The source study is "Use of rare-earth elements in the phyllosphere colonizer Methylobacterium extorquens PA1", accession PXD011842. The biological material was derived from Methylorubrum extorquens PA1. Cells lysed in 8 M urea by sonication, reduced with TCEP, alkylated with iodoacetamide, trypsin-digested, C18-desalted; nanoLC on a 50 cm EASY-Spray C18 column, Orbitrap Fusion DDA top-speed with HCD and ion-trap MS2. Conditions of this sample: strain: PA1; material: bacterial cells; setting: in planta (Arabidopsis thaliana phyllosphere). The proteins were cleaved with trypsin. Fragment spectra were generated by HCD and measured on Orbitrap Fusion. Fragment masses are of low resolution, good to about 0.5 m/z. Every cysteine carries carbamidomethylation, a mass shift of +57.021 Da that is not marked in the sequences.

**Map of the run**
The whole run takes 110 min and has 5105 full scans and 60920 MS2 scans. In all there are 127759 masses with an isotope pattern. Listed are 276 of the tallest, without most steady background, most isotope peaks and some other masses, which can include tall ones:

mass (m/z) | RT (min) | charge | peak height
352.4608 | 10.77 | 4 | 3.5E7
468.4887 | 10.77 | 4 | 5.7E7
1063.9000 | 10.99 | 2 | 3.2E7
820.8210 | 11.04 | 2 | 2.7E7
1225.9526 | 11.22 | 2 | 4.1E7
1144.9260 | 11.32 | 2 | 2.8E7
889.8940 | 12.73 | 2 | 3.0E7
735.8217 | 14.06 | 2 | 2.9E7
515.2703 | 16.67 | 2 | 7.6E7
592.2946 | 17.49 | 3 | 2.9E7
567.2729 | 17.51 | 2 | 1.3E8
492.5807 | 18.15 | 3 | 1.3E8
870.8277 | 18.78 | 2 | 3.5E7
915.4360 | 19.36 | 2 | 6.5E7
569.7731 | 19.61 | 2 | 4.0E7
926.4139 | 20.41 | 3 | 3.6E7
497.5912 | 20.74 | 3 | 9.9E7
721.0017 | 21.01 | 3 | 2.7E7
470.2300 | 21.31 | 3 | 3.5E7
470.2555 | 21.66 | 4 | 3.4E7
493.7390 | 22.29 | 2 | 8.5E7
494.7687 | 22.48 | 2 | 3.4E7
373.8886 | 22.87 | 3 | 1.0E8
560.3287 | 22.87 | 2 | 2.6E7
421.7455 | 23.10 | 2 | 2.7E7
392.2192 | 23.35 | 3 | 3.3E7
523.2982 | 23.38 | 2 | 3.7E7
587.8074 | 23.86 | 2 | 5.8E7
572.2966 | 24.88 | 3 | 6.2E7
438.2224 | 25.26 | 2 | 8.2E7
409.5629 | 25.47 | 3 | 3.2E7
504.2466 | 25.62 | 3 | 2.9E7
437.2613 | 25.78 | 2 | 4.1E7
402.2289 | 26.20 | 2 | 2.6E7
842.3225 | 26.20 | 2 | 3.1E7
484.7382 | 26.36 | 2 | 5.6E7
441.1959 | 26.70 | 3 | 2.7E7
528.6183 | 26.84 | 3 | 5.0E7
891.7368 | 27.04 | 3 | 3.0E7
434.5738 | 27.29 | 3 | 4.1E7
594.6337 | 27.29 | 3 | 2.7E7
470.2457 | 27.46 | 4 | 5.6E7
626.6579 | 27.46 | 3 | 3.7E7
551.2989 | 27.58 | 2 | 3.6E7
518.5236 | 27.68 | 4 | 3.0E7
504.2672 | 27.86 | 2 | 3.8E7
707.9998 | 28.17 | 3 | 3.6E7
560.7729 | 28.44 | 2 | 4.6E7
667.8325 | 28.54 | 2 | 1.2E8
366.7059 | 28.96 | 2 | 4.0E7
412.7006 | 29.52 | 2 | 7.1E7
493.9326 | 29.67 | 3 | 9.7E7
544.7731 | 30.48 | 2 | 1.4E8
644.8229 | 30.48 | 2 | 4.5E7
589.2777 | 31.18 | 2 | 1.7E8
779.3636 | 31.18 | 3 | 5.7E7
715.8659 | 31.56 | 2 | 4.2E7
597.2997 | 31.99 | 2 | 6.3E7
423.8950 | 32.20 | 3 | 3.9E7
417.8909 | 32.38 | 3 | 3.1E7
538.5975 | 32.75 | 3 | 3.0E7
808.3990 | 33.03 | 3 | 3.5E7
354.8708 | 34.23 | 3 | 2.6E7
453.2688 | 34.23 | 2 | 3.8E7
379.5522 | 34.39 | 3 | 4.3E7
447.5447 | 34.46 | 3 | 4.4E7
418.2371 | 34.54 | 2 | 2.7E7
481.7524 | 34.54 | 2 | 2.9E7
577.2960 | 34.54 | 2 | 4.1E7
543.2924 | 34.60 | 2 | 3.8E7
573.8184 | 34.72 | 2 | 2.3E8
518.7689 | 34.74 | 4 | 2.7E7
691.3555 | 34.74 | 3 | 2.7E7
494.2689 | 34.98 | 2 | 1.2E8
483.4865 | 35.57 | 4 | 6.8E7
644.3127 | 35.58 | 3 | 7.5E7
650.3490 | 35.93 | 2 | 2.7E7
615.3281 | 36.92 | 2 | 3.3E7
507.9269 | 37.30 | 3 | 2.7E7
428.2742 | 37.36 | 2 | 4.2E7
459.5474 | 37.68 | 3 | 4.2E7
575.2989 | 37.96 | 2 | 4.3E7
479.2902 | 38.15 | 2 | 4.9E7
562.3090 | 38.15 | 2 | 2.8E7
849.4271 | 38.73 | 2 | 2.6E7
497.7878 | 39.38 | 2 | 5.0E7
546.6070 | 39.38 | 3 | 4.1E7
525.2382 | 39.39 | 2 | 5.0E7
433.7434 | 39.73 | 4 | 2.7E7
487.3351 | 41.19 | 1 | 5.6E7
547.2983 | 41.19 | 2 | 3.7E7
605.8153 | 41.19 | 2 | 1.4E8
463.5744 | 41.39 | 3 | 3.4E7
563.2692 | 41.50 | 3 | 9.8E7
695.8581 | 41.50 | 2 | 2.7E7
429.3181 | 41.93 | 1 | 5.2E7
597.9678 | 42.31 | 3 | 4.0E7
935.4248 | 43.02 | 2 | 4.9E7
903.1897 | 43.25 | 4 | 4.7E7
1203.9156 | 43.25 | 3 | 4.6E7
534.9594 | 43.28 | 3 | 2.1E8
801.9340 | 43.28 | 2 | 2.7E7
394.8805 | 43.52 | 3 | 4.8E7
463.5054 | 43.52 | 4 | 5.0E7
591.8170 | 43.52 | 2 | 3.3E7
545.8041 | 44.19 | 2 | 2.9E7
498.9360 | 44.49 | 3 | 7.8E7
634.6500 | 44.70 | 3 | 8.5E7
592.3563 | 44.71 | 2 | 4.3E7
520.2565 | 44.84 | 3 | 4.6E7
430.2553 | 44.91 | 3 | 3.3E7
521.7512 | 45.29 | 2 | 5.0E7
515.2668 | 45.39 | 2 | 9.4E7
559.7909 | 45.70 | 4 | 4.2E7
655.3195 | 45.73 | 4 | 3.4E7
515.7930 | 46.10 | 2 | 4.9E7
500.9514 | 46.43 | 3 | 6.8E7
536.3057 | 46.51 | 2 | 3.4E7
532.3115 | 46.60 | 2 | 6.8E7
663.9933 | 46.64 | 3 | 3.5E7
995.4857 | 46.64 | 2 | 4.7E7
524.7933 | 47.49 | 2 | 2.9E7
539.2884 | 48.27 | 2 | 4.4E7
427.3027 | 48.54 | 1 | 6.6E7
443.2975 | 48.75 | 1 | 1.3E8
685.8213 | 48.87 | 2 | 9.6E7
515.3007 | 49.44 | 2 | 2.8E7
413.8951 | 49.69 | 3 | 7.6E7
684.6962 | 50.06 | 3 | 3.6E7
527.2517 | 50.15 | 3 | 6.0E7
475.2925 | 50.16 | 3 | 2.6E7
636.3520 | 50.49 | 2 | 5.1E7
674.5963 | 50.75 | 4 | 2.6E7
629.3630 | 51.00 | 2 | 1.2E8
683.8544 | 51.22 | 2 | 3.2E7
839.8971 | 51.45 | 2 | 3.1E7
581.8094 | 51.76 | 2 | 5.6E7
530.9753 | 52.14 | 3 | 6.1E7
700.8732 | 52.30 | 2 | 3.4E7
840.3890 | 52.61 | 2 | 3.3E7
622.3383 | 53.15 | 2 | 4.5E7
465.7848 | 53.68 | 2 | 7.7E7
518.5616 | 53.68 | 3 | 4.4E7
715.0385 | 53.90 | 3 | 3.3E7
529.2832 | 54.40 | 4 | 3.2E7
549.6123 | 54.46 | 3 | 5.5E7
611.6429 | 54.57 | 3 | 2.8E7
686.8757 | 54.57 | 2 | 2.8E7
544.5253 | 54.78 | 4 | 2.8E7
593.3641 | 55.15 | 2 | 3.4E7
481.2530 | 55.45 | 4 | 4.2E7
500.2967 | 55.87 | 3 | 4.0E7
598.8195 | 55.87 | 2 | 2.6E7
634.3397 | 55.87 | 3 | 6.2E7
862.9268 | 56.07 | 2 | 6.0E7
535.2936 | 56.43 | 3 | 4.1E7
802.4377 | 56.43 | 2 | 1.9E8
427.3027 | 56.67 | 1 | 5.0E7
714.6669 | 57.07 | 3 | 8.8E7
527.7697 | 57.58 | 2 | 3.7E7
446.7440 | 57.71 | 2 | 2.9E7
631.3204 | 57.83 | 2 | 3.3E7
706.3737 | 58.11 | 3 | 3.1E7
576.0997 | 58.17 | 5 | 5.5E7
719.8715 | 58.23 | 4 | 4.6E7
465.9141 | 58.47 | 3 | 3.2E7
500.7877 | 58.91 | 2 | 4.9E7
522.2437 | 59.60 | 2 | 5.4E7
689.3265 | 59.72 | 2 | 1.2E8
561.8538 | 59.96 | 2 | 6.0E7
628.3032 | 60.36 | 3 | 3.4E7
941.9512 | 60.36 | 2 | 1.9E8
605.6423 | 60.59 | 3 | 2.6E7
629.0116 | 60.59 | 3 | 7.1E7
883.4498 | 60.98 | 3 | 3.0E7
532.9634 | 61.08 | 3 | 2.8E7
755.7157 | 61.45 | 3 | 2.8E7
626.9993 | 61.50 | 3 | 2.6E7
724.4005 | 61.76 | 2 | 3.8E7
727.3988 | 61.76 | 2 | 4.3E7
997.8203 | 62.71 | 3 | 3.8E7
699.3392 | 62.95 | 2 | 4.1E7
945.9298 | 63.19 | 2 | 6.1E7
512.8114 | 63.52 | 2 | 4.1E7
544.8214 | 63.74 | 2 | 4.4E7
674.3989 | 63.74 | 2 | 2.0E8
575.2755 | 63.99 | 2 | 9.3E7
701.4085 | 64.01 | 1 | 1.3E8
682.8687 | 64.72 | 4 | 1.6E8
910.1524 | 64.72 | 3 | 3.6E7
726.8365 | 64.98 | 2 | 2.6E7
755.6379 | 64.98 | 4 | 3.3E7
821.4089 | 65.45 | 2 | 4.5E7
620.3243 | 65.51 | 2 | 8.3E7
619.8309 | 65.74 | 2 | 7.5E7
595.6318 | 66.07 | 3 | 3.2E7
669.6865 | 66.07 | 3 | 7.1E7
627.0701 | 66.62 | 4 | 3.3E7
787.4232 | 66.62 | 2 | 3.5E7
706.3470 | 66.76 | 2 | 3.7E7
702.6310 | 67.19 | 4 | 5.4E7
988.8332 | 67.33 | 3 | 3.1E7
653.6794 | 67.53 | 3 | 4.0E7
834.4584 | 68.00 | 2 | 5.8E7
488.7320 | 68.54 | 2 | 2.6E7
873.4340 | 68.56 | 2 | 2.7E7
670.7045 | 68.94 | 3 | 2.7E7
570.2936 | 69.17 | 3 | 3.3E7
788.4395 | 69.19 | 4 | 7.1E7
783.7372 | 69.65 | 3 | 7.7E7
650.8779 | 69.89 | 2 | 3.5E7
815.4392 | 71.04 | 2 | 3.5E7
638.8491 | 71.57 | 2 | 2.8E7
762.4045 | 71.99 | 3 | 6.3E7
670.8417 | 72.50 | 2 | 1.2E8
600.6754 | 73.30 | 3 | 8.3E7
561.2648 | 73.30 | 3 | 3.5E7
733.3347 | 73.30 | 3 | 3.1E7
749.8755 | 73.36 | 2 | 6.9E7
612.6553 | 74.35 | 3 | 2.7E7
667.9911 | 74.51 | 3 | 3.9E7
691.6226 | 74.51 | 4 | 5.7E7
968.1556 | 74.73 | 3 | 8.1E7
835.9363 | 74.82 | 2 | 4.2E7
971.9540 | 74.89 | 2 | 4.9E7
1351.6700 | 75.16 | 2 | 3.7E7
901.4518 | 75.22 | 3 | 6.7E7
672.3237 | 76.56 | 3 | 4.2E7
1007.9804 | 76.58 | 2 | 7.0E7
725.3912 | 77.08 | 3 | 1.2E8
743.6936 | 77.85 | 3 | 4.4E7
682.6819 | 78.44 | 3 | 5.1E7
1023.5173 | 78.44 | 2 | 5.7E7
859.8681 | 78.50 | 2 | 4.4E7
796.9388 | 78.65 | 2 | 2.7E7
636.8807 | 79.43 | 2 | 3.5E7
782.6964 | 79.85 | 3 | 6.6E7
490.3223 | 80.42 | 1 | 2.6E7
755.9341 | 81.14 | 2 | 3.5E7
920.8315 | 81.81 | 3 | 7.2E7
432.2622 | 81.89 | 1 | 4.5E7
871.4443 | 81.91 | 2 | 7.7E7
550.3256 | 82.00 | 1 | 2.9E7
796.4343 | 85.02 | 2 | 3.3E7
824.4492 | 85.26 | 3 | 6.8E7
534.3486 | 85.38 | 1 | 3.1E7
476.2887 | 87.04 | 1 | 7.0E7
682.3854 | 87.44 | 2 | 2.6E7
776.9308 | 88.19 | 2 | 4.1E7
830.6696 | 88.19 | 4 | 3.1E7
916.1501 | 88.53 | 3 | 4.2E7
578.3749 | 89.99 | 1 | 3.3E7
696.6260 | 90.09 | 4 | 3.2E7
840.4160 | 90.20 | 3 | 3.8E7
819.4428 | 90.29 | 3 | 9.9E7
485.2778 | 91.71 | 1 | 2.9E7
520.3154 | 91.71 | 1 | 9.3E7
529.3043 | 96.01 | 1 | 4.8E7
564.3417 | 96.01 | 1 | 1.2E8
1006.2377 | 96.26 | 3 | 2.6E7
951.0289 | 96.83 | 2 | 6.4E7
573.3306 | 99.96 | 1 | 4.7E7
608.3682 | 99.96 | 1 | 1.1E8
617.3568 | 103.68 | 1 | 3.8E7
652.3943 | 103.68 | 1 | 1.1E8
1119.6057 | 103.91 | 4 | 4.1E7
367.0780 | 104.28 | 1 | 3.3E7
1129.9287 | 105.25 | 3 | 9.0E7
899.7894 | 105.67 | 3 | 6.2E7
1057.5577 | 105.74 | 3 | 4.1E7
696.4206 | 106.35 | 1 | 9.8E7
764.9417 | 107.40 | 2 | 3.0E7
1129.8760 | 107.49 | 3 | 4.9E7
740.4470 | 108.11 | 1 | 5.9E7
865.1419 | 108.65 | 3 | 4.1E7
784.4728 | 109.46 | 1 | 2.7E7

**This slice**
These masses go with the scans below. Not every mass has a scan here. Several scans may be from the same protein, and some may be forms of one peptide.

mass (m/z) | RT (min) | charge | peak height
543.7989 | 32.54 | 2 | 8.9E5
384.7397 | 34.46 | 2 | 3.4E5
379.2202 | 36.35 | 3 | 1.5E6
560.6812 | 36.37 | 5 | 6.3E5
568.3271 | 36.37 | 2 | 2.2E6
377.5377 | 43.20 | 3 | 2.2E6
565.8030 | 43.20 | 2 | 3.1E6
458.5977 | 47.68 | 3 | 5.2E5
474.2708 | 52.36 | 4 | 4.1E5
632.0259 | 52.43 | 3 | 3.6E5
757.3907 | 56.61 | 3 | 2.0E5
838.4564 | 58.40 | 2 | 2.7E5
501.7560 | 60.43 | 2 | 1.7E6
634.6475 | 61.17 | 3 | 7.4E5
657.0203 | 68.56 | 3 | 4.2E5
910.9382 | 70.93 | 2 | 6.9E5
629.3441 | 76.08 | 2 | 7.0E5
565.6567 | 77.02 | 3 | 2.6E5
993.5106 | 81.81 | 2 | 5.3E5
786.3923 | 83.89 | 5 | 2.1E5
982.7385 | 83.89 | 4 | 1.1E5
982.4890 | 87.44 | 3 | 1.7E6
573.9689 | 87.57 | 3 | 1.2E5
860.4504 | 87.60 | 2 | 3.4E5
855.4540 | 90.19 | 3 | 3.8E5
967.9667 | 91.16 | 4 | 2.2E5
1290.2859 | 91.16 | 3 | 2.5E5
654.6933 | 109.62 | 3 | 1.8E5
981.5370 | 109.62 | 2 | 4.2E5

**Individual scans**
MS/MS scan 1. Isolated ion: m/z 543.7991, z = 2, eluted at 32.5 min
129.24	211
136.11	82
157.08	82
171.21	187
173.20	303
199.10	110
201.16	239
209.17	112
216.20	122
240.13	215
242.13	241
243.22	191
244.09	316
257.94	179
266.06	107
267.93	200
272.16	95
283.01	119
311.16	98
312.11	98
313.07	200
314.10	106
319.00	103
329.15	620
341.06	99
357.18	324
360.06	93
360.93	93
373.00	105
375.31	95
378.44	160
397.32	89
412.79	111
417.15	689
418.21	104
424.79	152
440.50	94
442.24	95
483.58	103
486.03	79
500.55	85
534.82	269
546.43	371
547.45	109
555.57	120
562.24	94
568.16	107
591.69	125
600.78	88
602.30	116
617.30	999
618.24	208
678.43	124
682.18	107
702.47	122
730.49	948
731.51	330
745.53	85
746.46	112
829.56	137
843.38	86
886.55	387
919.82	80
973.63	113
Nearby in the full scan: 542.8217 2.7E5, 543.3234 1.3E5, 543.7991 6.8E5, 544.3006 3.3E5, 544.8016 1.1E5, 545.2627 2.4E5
Top hit: LSGVIAEGAGGR (confident)
From: MotA/TolQ/ExbB proton channel family protein (KEC54_13260, A0AAX3WLF4, Methylorubrum extorquens)
Interpreted peaks:
m/z 157.08: y1-18
m/z 173.20: a2
m/z 201.16: b2
m/z 240.13: b3-18
m/z 272.16: y3-17
m/z 329.15: a4
m/z 357.18: b4
m/z 360.06: y4
m/z 417.15: y5
m/z 418.21: y5 isotope
m/z 442.24: a5
m/z 534.82: p-18^2+
m/z 546.43: y6
m/z 547.45: y6 isotope
m/z 617.30: y7
m/z 618.24: y7 isotope
m/z 730.49: y8
m/z 731.51: y8 isotope
m/z 829.56: y9
m/z 886.55: y10
m/z 973.63: y11

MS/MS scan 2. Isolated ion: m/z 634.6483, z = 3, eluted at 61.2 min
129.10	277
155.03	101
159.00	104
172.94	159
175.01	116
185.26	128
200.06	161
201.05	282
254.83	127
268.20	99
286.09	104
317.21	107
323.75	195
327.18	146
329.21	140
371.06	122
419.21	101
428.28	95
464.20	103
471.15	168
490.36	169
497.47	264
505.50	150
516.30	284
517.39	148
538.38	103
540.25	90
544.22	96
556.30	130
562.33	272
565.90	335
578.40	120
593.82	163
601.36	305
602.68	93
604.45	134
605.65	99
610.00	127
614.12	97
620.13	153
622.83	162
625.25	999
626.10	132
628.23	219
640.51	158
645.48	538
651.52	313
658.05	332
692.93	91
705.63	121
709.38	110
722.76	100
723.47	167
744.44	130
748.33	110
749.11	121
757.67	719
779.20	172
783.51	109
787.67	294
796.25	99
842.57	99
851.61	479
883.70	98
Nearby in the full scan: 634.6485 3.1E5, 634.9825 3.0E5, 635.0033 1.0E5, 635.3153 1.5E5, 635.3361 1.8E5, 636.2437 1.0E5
Top hit: AEQQMIRDWVEAQAAR (confident)
From: MotA/TolQ/ExbB proton channel family protein (KEC54_13260, A0AAX3WLF4, Methylorubrum extorquens)
Interpreted peaks:
m/z 159.00: W immonium
m/z 175.01: y1
m/z 201.05: b2
m/z 317.21: y3
m/z 329.21: b3
m/z 516.30: y5
m/z 601.36: y10^2+
m/z 645.48: y6
m/z 658.05: y11^2+
m/z 723.47: y12^2+
m/z 744.44: y7
m/z 787.67: y13^2+
m/z 851.61: y14^2+

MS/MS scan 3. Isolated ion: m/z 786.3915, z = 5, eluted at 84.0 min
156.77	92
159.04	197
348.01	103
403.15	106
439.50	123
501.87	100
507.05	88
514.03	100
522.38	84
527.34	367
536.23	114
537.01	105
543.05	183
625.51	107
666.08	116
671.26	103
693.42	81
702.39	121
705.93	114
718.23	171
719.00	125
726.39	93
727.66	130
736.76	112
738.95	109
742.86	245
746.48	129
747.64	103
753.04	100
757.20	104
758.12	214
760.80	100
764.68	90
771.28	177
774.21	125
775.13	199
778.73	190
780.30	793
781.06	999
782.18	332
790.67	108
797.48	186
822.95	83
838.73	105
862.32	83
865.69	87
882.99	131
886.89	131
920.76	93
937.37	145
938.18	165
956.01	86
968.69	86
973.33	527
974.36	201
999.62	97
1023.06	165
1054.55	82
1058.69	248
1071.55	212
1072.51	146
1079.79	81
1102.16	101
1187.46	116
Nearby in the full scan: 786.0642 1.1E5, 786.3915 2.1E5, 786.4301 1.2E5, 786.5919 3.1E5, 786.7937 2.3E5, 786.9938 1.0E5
Top hit: FHNELEDWLVSGEEQAVATTTVAARPAPEHDPAIAR (possible)
From: MotA/TolQ/ExbB proton channel family protein (KEC54_13260, A0AAX3WLF4, Methylorubrum extorquens), if the peptide is right
Interpreted peaks:
m/z 159.04: W immonium
m/z 527.34: y5
m/z 536.23: b8^2+
m/z 937.37: y18^2+
m/z 973.33: y19^2+
m/z 1071.55: b8
m/z 1072.51: b8 isotope

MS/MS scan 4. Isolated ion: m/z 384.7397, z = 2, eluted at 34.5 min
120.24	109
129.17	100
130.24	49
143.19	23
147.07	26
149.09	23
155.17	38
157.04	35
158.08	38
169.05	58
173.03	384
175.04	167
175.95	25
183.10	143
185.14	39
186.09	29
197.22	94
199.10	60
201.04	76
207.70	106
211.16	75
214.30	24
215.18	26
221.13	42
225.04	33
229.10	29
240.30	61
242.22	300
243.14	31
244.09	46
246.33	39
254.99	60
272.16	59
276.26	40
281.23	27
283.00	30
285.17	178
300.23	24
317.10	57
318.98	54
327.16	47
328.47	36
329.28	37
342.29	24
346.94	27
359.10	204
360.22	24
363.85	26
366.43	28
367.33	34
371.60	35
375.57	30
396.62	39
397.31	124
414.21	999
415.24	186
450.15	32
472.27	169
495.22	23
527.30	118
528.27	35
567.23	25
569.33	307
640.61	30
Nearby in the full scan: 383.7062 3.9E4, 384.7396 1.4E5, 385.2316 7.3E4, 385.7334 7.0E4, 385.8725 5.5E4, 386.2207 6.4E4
Top hit: AGLIPAAR (confident)
From: Putative aliphatic sulfonates-binding protein (KEC54_06670, A0AAX3WI45, Methylorubrum extorquens)
Interpreted peaks:
m/z 129.17: b2
m/z 158.08: y1-17
m/z 175.04: y1
m/z 207.70: y4^2+
m/z 242.22: b3
m/z 317.10: y3
m/z 397.31: y4-17
m/z 414.21: y4
m/z 415.24: y4 isotope
m/z 527.30: y5
m/z 528.27: y5 isotope

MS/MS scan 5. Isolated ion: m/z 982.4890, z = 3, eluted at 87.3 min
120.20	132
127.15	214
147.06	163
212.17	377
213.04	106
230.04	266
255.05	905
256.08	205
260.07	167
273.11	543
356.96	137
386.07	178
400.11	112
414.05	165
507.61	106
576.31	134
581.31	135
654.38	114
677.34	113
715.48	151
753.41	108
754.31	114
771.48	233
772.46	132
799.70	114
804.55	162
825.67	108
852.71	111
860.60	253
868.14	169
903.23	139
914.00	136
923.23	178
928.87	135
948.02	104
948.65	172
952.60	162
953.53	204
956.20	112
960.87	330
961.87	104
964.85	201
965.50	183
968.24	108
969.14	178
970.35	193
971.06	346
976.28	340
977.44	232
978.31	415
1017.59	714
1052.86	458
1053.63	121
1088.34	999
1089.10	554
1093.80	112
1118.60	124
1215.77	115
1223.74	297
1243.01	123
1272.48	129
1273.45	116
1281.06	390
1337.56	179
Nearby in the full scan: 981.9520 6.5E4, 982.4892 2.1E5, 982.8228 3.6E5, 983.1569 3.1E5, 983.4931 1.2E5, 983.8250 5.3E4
Top hit: no reliable match

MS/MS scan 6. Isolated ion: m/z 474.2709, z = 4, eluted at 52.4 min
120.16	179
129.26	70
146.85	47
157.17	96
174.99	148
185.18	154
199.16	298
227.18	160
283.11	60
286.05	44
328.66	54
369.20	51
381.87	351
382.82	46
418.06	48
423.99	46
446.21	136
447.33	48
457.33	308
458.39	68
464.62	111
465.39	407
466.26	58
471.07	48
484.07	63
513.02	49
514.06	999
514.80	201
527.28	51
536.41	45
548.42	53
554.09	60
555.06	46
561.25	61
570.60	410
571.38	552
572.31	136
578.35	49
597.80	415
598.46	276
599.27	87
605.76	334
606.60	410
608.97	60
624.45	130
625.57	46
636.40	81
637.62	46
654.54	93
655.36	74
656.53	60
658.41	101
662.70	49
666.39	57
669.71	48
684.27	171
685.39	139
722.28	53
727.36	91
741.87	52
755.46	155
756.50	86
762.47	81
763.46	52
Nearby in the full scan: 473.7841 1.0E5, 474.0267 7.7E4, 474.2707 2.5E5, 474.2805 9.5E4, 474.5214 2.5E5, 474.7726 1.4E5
Top hit: NRQDGLAILVRPDSAIR (confident)
From: Putative aliphatic sulfonates-binding protein (KEC54_06670, A0AAX3WI45, Methylorubrum extorquens)
Interpreted peaks:
m/z 174.99: y1
m/z 446.21: y4
m/z 447.33: y4 isotope
m/z 457.33: y8^2+
m/z 514.06: y9^2+ or b4
m/z 561.25: y5
m/z 570.60: y10^2+
m/z 571.38: b5
m/z 572.31: b5 isotope
m/z 605.76: y11^2+
m/z 658.41: y6 or b12-18^2+
m/z 684.27: b6
m/z 727.36: a7
m/z 755.46: b7
m/z 756.50: b7 isotope

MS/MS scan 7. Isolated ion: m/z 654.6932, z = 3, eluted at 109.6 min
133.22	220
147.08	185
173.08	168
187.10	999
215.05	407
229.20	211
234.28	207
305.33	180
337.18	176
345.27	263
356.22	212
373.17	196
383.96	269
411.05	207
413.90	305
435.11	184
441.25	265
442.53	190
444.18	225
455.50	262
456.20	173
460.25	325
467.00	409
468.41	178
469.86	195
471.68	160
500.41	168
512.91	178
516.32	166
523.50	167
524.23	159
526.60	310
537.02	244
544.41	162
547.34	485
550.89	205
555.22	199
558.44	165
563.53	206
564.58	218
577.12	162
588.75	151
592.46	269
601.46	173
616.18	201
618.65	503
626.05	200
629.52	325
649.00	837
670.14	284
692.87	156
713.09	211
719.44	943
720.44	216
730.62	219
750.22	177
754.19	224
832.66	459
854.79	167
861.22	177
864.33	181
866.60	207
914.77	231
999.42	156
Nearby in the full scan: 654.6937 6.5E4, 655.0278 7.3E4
Top hit: DVTGTVESLDLITASILSK (confident)
From: Thymidine phosphorylase (deoA, A0AAX3W9F8, Methylorubrum extorquens)
Interpreted peaks:
m/z 147.08: y1
m/z 187.10: a2
m/z 215.05: b2
m/z 234.28: y2
m/z 373.17: b4
m/z 456.20: b5-18
m/z 460.25: y4
m/z 500.41: b10-18^2+
m/z 547.34: y5
m/z 555.22: b6-18
m/z 618.65: y6
m/z 649.00: p-18^3+
m/z 719.44: y7
m/z 720.44: y7 isotope
m/z 832.66: y8

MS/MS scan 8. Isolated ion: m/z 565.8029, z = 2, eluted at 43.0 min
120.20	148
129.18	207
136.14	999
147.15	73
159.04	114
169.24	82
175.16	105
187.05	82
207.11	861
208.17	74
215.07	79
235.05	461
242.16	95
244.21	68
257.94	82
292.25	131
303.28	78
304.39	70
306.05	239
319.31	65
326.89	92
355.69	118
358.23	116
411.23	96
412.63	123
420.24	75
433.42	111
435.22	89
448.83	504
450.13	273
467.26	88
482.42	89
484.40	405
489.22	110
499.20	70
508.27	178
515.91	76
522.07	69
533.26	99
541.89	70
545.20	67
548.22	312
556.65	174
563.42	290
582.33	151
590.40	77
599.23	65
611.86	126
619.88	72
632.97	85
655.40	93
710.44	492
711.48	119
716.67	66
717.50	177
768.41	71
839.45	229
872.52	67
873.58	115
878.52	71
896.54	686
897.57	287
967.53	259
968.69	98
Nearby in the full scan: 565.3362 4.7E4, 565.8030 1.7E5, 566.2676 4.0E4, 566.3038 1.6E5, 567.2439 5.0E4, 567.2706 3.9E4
Top hit: YAGEFIFRK (confident)
From: Large ribosomal subunit protein uL6 (rplF, A9W4S5, Methylorubrum extorquens)
Interpreted peaks:
m/z 120.20: F immonium
m/z 129.18: y1-18
m/z 147.15: y1
m/z 207.11: a2
m/z 235.05: b2
m/z 292.25: b3
m/z 303.28: y2
m/z 355.69: y5^2+
m/z 420.24: y6^2+
m/z 448.83: y7^2+
m/z 484.40: y8^2+
m/z 563.42: y4
m/z 710.44: y5
m/z 711.48: y5 isotope
m/z 839.45: y6
m/z 878.52: y7-18
m/z 896.54: y7
m/z 897.57: y7 isotope
m/z 967.53: y8
m/z 968.69: y8 isotope

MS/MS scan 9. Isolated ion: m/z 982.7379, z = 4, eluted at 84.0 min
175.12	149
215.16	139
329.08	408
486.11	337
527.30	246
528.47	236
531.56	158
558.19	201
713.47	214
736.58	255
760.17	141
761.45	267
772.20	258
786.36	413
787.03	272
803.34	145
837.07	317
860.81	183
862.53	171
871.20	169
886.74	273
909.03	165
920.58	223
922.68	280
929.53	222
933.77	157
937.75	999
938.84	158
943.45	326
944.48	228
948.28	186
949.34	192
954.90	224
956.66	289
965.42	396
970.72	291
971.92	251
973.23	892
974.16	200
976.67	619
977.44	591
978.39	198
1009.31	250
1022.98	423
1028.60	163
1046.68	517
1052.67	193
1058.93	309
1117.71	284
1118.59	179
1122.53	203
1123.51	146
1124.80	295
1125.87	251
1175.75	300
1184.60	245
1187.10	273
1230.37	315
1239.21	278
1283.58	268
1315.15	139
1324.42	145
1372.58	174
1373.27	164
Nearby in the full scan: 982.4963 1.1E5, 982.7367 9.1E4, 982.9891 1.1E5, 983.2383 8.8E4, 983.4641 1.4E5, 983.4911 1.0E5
Top hit: FHNELEDWLVSGEEQAVATTTVAARPAPEHDPAIAR (probable)
From: MotA/TolQ/ExbB proton channel family protein (KEC54_13260, A0AAX3WLF4, Methylorubrum extorquens)
Interpreted peaks:
m/z 175.12: y1
m/z 527.30: y5
m/z 736.58: y14^2+
m/z 761.45: y7-18
m/z 937.75: y18^2+
m/z 973.23: y19^2+
m/z 1022.98: y20^2+
m/z 1122.53: y22^2+
m/z 1184.60: b9
m/z 1187.10: y23^2+
m/z 1283.58: b10
m/z 1372.58: y27^2+

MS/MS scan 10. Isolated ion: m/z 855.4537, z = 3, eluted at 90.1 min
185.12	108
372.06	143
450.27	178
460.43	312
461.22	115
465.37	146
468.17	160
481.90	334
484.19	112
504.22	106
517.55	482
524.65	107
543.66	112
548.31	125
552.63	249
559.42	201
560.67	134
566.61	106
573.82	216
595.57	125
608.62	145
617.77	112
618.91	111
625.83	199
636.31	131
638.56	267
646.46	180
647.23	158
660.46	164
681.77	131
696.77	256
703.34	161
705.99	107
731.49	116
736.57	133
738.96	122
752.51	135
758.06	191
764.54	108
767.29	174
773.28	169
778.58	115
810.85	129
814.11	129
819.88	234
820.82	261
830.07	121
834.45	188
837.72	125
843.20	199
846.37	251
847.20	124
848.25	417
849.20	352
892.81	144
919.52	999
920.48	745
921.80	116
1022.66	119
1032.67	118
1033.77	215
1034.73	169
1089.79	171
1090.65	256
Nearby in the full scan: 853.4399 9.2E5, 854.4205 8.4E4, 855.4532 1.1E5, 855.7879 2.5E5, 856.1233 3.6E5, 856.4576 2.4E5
Top hit: GSIGHQVVLAALEEAGLPADSVQFR (confident)
From: Putative aliphatic sulfonates-binding protein (KEC54_06670, A0AAX3WI45, Methylorubrum extorquens)
Interpreted peaks:
m/z 450.27: y3
m/z 460.43: y8^2+
m/z 481.90: b10^2+
m/z 517.55: b11^2+
m/z 636.31: y5
m/z 638.56: b13^2+
m/z 703.34: b14^2+
m/z 767.29: b16^2+
m/z 778.58: b8
m/z 837.72: y16^2+
m/z 919.52: y8
m/z 920.48: y8 isotope
m/z 1032.67: y9
m/z 1033.77: b11
m/z 1034.73: b11 isotope
m/z 1089.79: y10

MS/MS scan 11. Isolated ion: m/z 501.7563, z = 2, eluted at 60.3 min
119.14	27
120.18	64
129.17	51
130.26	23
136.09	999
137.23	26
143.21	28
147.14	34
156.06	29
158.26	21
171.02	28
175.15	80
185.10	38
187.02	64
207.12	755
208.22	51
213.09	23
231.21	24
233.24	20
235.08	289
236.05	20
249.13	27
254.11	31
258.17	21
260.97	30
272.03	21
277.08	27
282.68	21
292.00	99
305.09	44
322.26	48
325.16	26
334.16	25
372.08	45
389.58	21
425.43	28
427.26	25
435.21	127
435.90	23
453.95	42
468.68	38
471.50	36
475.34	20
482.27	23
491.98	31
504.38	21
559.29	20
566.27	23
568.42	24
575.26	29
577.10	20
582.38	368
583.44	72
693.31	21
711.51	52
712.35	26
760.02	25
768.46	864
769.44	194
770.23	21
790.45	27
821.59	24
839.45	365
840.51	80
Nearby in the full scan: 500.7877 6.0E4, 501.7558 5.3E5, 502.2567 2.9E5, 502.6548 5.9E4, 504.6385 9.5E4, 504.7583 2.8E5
Relative to scan 8, this peptide measures about 128.09 Da lighter. The peaks in common include scan 8's b2. Moved by the same mass: scan 8's y2 to 175.15 (y1 here), y4 to 435.21 (y3 here), y5 to 582.38 (y4 here), y6 to 711.51 (y5 here), y7 to 768.46 (y6 here).
Top hit: YAGEFIFR (confident)
From: Large ribosomal subunit protein uL6 (rplF, A9W4S5, Methylorubrum extorquens)
Interpreted peaks:
m/z 120.18: F immonium
m/z 175.15: y1
m/z 207.12: a2
m/z 235.08: b2
m/z 292.00: y4^2+ or b3
m/z 322.26: y2
m/z 435.21: y3
m/z 582.38: y4
m/z 583.44: y4 isotope
m/z 711.51: y5
m/z 712.35: y5 isotope
m/z 768.46: y6
m/z 769.44: y6 isotope
m/z 839.45: y7
m/z 840.51: y7 isotope

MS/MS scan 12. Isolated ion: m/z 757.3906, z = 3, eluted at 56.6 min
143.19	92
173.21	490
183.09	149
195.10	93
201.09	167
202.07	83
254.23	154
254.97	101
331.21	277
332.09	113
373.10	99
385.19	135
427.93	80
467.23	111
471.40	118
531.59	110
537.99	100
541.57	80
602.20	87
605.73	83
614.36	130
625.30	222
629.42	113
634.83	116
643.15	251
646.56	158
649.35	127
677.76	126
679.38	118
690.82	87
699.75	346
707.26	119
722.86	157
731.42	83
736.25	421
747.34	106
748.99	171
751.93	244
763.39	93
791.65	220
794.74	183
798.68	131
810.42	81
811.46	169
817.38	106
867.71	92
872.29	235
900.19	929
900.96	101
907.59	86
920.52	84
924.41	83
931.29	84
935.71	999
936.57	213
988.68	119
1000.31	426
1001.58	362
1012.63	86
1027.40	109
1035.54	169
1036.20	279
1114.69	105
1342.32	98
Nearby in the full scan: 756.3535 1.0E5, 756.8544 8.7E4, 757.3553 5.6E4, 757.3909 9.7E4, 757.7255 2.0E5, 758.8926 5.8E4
Top hit: VTAEAGCAIIGQTAELAPADRR (probable)
From: Thymidine phosphorylase (deoA, A0AAX3W9F8, Methylorubrum extorquens)
Interpreted peaks:
m/z 173.21: a2
m/z 183.09: b2-18
m/z 201.09: b2
m/z 254.23: b3-18
m/z 331.21: y2
m/z 614.36: y5 or y11^2+
m/z 643.15: y12^2+
m/z 699.75: y13^2+
m/z 791.65: y15^2+
m/z 798.68: y7
m/z 900.19: y17^2+
m/z 935.71: y18^2+
m/z 1000.31: y19^2+
m/z 1035.54: y20^2+

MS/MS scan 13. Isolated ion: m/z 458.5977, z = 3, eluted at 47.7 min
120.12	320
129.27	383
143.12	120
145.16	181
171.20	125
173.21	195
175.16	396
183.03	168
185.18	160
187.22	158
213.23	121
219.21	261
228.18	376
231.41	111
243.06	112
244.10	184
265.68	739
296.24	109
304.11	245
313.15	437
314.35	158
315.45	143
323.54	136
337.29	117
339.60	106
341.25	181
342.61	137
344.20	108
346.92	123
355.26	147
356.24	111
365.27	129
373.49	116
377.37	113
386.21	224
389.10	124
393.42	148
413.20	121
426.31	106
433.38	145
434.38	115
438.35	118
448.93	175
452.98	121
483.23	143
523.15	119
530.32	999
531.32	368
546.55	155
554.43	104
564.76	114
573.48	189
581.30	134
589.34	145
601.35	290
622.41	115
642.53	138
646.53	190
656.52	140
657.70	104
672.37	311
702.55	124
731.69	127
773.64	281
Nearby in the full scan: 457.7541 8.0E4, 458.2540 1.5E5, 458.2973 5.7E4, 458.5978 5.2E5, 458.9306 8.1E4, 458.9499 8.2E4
Top hit: VKLFITAAPEER (confident)
From: Cytidylate kinase (cmk, A0AAX3WPA6, Methylorubrum extorquens)
Interpreted peaks:
m/z 120.12: F immonium
m/z 171.20: b3^2+
m/z 175.16: y1
m/z 228.18: b2
m/z 265.68: y4^2+
m/z 304.11: y2
m/z 313.15: a3
m/z 341.25: b3
m/z 433.38: y3
m/z 530.32: y4
m/z 531.32: y4 isotope
m/z 601.35: y5
m/z 672.37: y6
m/z 702.55: b6

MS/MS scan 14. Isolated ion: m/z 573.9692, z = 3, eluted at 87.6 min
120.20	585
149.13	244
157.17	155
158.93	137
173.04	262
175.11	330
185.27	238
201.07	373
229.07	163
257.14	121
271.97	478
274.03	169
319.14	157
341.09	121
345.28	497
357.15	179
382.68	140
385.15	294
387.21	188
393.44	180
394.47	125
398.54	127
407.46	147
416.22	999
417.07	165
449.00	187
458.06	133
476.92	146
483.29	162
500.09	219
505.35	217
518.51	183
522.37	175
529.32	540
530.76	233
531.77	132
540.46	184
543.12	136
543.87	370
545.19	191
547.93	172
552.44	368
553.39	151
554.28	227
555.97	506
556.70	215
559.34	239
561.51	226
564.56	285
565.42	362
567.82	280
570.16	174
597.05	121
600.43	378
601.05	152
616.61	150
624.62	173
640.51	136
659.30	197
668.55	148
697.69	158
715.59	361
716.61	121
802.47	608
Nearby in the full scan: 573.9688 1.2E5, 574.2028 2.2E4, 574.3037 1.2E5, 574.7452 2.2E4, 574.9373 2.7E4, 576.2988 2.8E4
Top hit: AEAILDTGFSDALAAVR (confident)
From: Putative aliphatic sulfonates-binding protein (KEC54_06670, A0AAX3WI45, Methylorubrum extorquens)
Interpreted peaks:
m/z 120.20: F immonium
m/z 173.04: a2
m/z 175.11: y1
m/z 201.07: b2
m/z 257.14: y2-17
m/z 271.97: b3
m/z 345.28: y3
m/z 385.15: b4
m/z 416.22: y4
m/z 417.07: y4 isotope
m/z 529.32: y5
m/z 554.28: y11^2+
m/z 600.43: y6
m/z 668.55: y13^2+
m/z 802.47: y8

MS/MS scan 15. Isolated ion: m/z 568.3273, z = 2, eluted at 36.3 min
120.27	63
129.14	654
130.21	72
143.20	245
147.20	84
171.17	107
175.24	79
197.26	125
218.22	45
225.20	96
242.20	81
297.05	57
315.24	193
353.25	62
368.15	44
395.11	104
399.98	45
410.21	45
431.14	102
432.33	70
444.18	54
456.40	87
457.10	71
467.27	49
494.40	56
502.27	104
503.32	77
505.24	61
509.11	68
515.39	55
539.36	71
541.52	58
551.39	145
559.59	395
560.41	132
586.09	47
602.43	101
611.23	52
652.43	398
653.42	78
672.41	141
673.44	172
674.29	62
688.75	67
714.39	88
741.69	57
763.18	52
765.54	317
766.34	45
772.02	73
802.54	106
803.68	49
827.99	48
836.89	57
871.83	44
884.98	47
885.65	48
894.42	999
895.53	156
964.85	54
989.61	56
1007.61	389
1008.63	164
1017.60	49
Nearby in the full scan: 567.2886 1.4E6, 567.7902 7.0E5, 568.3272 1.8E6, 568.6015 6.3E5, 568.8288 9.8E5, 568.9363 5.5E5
Top hit: KLEITGVGYR (confident)
From: Large ribosomal subunit protein uL6 (rplF, A9W4S5, Methylorubrum extorquens)
Interpreted peaks:
m/z 175.24: y1
m/z 225.20: b2-17
m/z 242.20: b2
m/z 353.25: b3-18
m/z 456.40: a4
m/z 467.27: b4-17
m/z 494.40: y4
m/z 551.39: y5
m/z 559.59: p-18^2+
m/z 652.43: y6
m/z 653.42: y6 isotope
m/z 765.54: y7
m/z 894.42: y8
m/z 895.53: y8 isotope
m/z 989.61: y9-18
m/z 1007.61: y9
m/z 1008.63: y9 isotope

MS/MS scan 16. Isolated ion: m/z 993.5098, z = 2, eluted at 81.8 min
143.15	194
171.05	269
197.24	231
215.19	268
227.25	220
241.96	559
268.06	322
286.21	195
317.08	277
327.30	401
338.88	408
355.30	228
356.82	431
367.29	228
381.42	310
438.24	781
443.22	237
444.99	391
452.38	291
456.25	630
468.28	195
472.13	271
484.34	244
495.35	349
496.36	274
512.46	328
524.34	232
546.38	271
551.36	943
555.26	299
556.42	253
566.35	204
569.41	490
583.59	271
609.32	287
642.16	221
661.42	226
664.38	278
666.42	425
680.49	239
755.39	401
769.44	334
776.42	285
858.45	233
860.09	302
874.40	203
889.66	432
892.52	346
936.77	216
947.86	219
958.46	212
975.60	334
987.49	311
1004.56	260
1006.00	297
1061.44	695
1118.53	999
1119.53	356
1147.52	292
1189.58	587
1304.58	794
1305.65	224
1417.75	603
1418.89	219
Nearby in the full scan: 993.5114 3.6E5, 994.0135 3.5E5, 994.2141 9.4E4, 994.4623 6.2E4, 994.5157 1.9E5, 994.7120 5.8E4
Top hit: AVALTLLDAGGDLDDTGAAAR (confident)
From: Cytidylate kinase (cmk, A0AAX3WPA6, Methylorubrum extorquens)
Interpreted peaks:
m/z 143.15: a2
m/z 171.05: b2
m/z 241.96: b3
m/z 317.08: y3
m/z 327.30: a4
m/z 355.30: b4
m/z 438.24: b5-18
m/z 444.99: y5
m/z 456.25: b5
m/z 546.38: y6
m/z 551.36: b6-18
m/z 569.41: b6
m/z 661.42: y7
m/z 664.38: b7-18
m/z 776.42: y8
m/z 889.66: y9
m/z 1004.56: y10
m/z 1061.44: y11
m/z 1118.53: y12
m/z 1119.53: y12 isotope
m/z 1189.58: y13
m/z 1304.58: y14
m/z 1305.65: y14 isotope
m/z 1417.75: y15
m/z 1418.89: y15 isotope

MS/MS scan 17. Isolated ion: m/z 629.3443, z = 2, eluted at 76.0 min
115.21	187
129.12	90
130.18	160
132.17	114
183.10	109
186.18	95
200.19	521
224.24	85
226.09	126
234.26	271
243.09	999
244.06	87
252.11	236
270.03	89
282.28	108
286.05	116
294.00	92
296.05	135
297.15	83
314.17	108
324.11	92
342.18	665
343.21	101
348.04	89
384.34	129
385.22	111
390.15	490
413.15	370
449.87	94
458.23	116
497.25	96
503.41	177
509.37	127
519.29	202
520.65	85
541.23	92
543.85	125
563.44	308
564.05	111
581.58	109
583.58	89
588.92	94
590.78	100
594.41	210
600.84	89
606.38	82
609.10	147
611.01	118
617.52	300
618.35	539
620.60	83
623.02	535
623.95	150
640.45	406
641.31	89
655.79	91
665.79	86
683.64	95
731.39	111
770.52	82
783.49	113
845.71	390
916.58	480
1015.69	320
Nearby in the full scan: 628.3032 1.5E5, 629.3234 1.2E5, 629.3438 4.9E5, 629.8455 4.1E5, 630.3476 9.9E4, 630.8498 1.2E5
Top hit: [+43.0058]-AQVANLVEGVSK (probable)
From: Large ribosomal subunit protein uL6 (rplF, A9W4S5, Methylorubrum extorquens)
Interpreted peaks:
m/z 115.21: b1
m/z 129.12: y1-18
m/z 130.18: y1-17
m/z 226.09: b2-17
m/z 234.26: y2
m/z 243.09: b2
m/z 314.17: a3
m/z 324.11: b3-18
m/z 342.18: b3
m/z 390.15: y4
m/z 413.15: b4
m/z 509.37: b5-18
m/z 519.29: y5
m/z 618.35: y6
m/z 620.60: p-18^2+
m/z 640.45: b6
m/z 641.31: b6 isotope
m/z 731.39: y7
m/z 845.71: y8
m/z 916.58: y9
m/z 1015.69: y10

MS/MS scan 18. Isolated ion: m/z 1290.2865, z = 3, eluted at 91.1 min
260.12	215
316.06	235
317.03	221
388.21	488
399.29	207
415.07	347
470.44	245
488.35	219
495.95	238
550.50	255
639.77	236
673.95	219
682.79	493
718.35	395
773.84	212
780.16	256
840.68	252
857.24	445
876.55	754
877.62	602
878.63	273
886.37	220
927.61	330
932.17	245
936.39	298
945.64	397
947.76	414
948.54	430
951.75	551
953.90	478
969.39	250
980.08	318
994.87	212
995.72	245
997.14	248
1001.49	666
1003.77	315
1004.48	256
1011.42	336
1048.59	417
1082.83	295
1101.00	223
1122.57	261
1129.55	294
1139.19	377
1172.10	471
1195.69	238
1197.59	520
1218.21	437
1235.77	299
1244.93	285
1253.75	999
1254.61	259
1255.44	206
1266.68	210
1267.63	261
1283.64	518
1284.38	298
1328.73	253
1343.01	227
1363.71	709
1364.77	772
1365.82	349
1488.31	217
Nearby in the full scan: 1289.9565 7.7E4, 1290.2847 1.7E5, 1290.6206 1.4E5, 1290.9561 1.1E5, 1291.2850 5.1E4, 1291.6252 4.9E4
Top hit: IVGVEGERLEGDEGTSQDFVMANAPAFTAPDDAAFLK selected as M+1 (probable)
From: Catalase (BK022_14790, A0A1S1NZ97, Methylorubrum extorquens)
Interpreted peaks:
m/z 260.12: y2
m/z 470.44: a5
m/z 840.68: b8
m/z 876.55: y8
m/z 927.61: b18-18^2+
m/z 936.39: b18^2+ or b9-17
m/z 947.76: y9
m/z 1048.59: y10
m/z 1082.83: b10
m/z 1122.57: b11-17
m/z 1195.69: y11
m/z 1266.68: y12
m/z 1284.38: p-18^3+
m/z 1363.71: y13

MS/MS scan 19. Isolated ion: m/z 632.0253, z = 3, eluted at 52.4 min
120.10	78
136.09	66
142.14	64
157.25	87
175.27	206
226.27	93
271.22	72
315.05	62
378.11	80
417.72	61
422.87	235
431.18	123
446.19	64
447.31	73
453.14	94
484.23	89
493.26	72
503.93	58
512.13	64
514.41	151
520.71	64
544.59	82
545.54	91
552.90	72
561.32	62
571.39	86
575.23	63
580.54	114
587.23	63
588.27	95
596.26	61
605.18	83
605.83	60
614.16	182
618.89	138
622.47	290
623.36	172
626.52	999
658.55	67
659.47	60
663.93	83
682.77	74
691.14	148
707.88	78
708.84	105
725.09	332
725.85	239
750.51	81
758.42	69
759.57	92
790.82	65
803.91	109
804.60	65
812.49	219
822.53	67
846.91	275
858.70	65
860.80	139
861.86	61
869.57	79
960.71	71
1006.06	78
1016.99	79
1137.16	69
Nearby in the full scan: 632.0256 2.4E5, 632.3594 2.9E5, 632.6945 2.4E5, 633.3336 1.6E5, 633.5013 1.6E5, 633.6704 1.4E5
Same neutral mass as scan 6, at another charge and at about the same time. Recurring here: scan 6's b5, y1, y4, y5 and y11^2+.
Top hit: NRQDGLAILVRPDSAIR (confident)
From: Putative aliphatic sulfonates-binding protein (KEC54_06670, A0AAX3WI45, Methylorubrum extorquens)
Interpreted peaks:
m/z 136.09: b2^2+
m/z 157.25: y1-18
m/z 175.27: y1
m/z 378.11: b7^2+
m/z 446.19: y4
m/z 561.32: y5
m/z 571.39: b5
m/z 605.83: y11^2+
m/z 618.89: b11^2+
m/z 691.14: y13^2+
m/z 725.09: b13^2+
m/z 759.57: b14-18^2+
m/z 812.49: y15^2+
m/z 860.80: b16^2+

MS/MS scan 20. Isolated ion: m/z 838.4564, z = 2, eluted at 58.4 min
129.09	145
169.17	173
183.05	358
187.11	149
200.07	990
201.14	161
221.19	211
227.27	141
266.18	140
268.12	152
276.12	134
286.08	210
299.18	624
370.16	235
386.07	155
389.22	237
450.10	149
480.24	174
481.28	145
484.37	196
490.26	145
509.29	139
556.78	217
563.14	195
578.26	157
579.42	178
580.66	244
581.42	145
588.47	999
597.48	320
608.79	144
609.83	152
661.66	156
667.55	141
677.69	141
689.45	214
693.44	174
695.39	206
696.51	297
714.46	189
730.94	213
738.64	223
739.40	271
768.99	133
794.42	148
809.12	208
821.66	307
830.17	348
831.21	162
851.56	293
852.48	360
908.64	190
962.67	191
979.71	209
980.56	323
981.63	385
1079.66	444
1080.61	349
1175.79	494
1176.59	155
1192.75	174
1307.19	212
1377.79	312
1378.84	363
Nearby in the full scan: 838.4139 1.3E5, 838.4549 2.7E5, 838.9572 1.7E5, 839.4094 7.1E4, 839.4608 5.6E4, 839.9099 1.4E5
Top hit: AQVANLVEGVSKGFEK (confident)
From: Large ribosomal subunit protein uL6 (rplF, A9W4S5, Methylorubrum extorquens)
Interpreted peaks:
m/z 129.09: y1-18
m/z 183.05: b2-17
m/z 200.07: b2
m/z 276.12: y2
m/z 299.18: b3
m/z 370.16: b4
m/z 480.24: y4
m/z 484.37: b5
m/z 579.42: b6-18
m/z 597.48: b6
m/z 689.45: y13^2+
m/z 695.39: y6
m/z 696.51: b7
m/z 794.42: y7
m/z 851.56: y8
m/z 980.56: y9
m/z 981.63: b10
m/z 1079.66: y10
m/z 1080.61: y10 isotope
m/z 1192.75: y11
m/z 1377.79: y13

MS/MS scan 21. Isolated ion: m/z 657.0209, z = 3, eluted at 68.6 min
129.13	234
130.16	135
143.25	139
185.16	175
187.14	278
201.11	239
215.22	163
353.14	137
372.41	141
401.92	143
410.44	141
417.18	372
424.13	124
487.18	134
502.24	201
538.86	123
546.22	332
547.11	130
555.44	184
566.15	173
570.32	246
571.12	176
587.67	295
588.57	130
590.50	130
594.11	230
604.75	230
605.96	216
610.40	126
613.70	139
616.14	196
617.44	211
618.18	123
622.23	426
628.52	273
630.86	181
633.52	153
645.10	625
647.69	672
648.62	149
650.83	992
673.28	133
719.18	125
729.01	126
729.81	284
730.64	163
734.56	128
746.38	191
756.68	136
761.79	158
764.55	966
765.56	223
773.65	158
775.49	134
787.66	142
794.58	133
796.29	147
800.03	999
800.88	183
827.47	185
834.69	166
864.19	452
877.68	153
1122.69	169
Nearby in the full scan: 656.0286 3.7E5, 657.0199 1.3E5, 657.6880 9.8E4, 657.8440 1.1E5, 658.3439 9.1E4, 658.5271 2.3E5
Against scan 1, the neutral mass is about 882.46 Da heavier. The peaks in common include scan 1's y5, y6 and y7.
Top hit: ELQAAVDRLSGVIAEGAGGR (confident)
From: MotA/TolQ/ExbB proton channel family protein (KEC54_13260, A0AAX3WLF4, Methylorubrum extorquens)
Interpreted peaks:
m/z 215.22: a2 or y2-17
m/z 353.14: b3-18
m/z 417.18: y5
m/z 424.13: b4-18
m/z 487.18: y11^2+
m/z 546.22: y6
m/z 547.11: y6 isotope
m/z 617.44: y7
m/z 622.23: y13^2+
m/z 729.01: y15^2+
m/z 764.55: y16^2+
m/z 800.03: y17^2+
m/z 864.19: y18^2+

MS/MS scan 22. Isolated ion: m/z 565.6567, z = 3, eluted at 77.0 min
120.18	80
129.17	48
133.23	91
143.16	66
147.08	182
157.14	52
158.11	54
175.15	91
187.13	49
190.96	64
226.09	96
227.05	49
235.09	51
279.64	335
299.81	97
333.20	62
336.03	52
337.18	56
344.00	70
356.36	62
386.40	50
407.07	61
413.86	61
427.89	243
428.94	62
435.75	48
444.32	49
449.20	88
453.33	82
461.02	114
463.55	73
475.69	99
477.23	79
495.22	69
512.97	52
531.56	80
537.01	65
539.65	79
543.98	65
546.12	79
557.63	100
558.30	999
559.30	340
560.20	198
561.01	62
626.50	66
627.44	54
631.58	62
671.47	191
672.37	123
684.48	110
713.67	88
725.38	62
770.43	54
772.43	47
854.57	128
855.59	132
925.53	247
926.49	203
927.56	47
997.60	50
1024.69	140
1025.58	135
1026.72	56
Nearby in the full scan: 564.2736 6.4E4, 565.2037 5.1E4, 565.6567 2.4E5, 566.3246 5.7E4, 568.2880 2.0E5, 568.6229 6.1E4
Top hit: AAVRDLIDAVLPQTGR (confident)
From: LAO/AO transport system ATPase (Mchl_0342, B7KZ06, Methylorubrum extorquens)
Interpreted peaks:
m/z 143.16: b2
m/z 157.14: y1-18
m/z 175.15: y1
m/z 279.64: y5^2+
m/z 333.20: y3
m/z 427.89: b8^2+
m/z 444.32: y4-17
m/z 461.02: y4
m/z 463.55: b9^2+
m/z 495.22: b5-18
m/z 558.30: y5
m/z 559.30: y5 isotope
m/z 626.50: b6
m/z 671.47: y6
m/z 770.43: y7
m/z 854.57: b8
m/z 925.53: b9
m/z 1024.69: b10

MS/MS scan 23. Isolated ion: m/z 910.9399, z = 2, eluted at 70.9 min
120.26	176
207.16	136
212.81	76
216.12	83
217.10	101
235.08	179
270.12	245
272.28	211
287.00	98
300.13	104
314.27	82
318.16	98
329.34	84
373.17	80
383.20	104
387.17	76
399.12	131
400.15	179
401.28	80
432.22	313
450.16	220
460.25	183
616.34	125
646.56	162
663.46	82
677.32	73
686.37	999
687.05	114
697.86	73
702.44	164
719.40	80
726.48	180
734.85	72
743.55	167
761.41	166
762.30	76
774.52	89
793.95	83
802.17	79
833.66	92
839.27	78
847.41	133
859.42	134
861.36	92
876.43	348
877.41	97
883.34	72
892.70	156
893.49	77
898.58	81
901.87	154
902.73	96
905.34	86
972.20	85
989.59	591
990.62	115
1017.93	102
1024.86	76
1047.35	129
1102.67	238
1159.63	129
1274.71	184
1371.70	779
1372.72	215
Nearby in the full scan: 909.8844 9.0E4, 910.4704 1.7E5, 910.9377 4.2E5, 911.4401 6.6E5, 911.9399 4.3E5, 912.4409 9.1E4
Top hit: FSTNPGDILDDSVSTPR (confident)
From: Catalase (BK022_14790, A0A1S1NZ97, Methylorubrum extorquens)
Interpreted peaks:
m/z 207.16: a2
m/z 217.10: b2-18
m/z 235.08: b2
m/z 272.28: y2
m/z 318.16: b3-18
m/z 373.17: y3
m/z 432.22: b4-18
m/z 450.16: b4
m/z 460.25: y4
m/z 646.56: y6
m/z 677.32: y13-18^2+
m/z 686.37: y13^2+
m/z 702.44: b7-17
m/z 719.40: b7
m/z 743.55: y14^2+ or y7-18
m/z 761.41: y7
m/z 762.30: y7 isotope
m/z 793.95: y15^2+
m/z 859.42: y8-17
m/z 876.43: y8
m/z 877.41: y8 isotope
m/z 901.87: p-18^2+
m/z 989.59: y9
m/z 990.62: y9 isotope
m/z 1102.67: y10
m/z 1274.71: y12
m/z 1371.70: y13
m/z 1372.72: y13 isotope

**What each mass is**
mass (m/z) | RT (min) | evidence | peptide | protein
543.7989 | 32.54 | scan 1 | LSGVIAEGAGGR | MotA/TolQ/ExbB proton channel family protein (A0AAX3WLF4)
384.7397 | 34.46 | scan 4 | AGLIPAAR | Putative aliphatic sulfonates-binding protein (A0AAX3WI45)
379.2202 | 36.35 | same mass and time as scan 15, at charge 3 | KLEITGVGYR | rplF
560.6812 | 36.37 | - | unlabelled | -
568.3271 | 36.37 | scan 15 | KLEITGVGYR | rplF
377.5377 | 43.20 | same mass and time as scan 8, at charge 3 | YAGEFIFRK | rplF
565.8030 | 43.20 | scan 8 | YAGEFIFRK | rplF
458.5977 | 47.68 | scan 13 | VKLFITAAPEER | cmk
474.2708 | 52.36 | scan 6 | NRQDGLAILVRPDSAIR | Putative aliphatic sulfonates-binding protein (A0AAX3WI45)
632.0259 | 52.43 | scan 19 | NRQDGLAILVRPDSAIR | Putative aliphatic sulfonates-binding protein (A0AAX3WI45)
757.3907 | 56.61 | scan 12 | VTAEAGCAIIGQTAELAPADRR | deoA
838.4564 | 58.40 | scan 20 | AQVANLVEGVSKGFEK | rplF
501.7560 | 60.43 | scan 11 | YAGEFIFR | rplF
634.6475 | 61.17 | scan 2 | AEQQMIRDWVEAQAAR | MotA/TolQ/ExbB proton channel family protein (A0AAX3WLF4)
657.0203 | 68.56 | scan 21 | ELQAAVDRLSGVIAEGAGGR | MotA/TolQ/ExbB proton channel family protein (A0AAX3WLF4)
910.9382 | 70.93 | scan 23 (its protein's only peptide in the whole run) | FSTNPGDILDDSVSTPR | Catalase (A0A1S1NZ97) (rests on one peptide)
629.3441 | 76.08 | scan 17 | [+43.0058]-AQVANLVEGVSK | rplF
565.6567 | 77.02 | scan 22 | AAVRDLIDAVLPQTGR | LAO/AO transport system ATPase (B7KZ06)
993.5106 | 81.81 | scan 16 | AVALTLLDAGGDLDDTGAAAR | cmk
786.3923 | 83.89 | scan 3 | FHNELEDWLVSGEEQAVATTTVAARPAPEHDPAIAR (uncertain) | MotA/TolQ/ExbB proton channel family protein (A0AAX3WLF4), if the peptide is right
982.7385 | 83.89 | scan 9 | FHNELEDWLVSGEEQAVATTTVAARPAPEHDPAIAR | MotA/TolQ/ExbB proton channel family protein (A0AAX3WLF4)
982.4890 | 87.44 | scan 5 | unlabelled | -
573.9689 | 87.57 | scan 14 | AEAILDTGFSDALAAVR | Putative aliphatic sulfonates-binding protein (A0AAX3WI45)
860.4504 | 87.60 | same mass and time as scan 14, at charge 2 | AEAILDTGFSDALAAVR | Putative aliphatic sulfonates-binding protein (A0AAX3WI45)
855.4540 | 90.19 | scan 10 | GSIGHQVVLAALEEAGLPADSVQFR | Putative aliphatic sulfonates-binding protein (A0AAX3WI45)
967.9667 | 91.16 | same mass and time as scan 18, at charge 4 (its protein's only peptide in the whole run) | IVGVEGERLEGDEGTSQDFVMANAPAFTAPDDAAFLK selected as M+1 | Catalase (A0A1S1NZ97) (rests on one peptide)
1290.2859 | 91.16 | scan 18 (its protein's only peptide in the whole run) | IVGVEGERLEGDEGTSQDFVMANAPAFTAPDDAAFLK selected as M+1 | Catalase (A0A1S1NZ97) (rests on one peptide)
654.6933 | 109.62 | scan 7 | DVTGTVESLDLITASILSK | deoA
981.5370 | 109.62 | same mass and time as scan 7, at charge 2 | DVTGTVESLDLITASILSK | deoA

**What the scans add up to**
- Scans 1, 2, 9 and 21: 4 peptides of MotA/TolQ/ExbB proton channel family protein (KEC54_13260, A0AAX3WLF4, Methylorubrum extorquens). These scans cover residues 221-276 and 298-313 of its 331 residues. Scan 3 may belong here too.
- Scans 4, 6, 10, 14 and 19: 4 peptides of Putative aliphatic sulfonates-binding protein (KEC54_06670, A0AAX3WI45, Methylorubrum extorquens). These scans cover residues 98-114, 129-153, 286-293 and 297-313 of its 313 residues.
- Scans 7 and 12: 2 peptides of Thymidine phosphorylase (deoA, A0AAX3W9F8, Methylorubrum extorquens). These scans cover residues 142-163 and 169-187 of its 436 residues.
- Scans 8, 11, 15, 17 and 20: 5 peptides of Large ribosomal subunit protein uL6 (rplF, A9W4S5, Methylorubrum extorquens). These scans cover residues 70-95 and 164-172 of its 177 residues.
- Scans 13 and 16: 2 peptides of Cytidylate kinase (cmk, A0AAX3WPA6, Methylorubrum extorquens). These scans cover residues 51-71 and 139-150 of its 222 residues.
- Scans 18 and 23: 2 peptides of Catalase (BK022_14790, A0A1S1NZ97, Methylorubrum extorquens). These scans cover residues 88-104 and 110-146 of its 364 residues.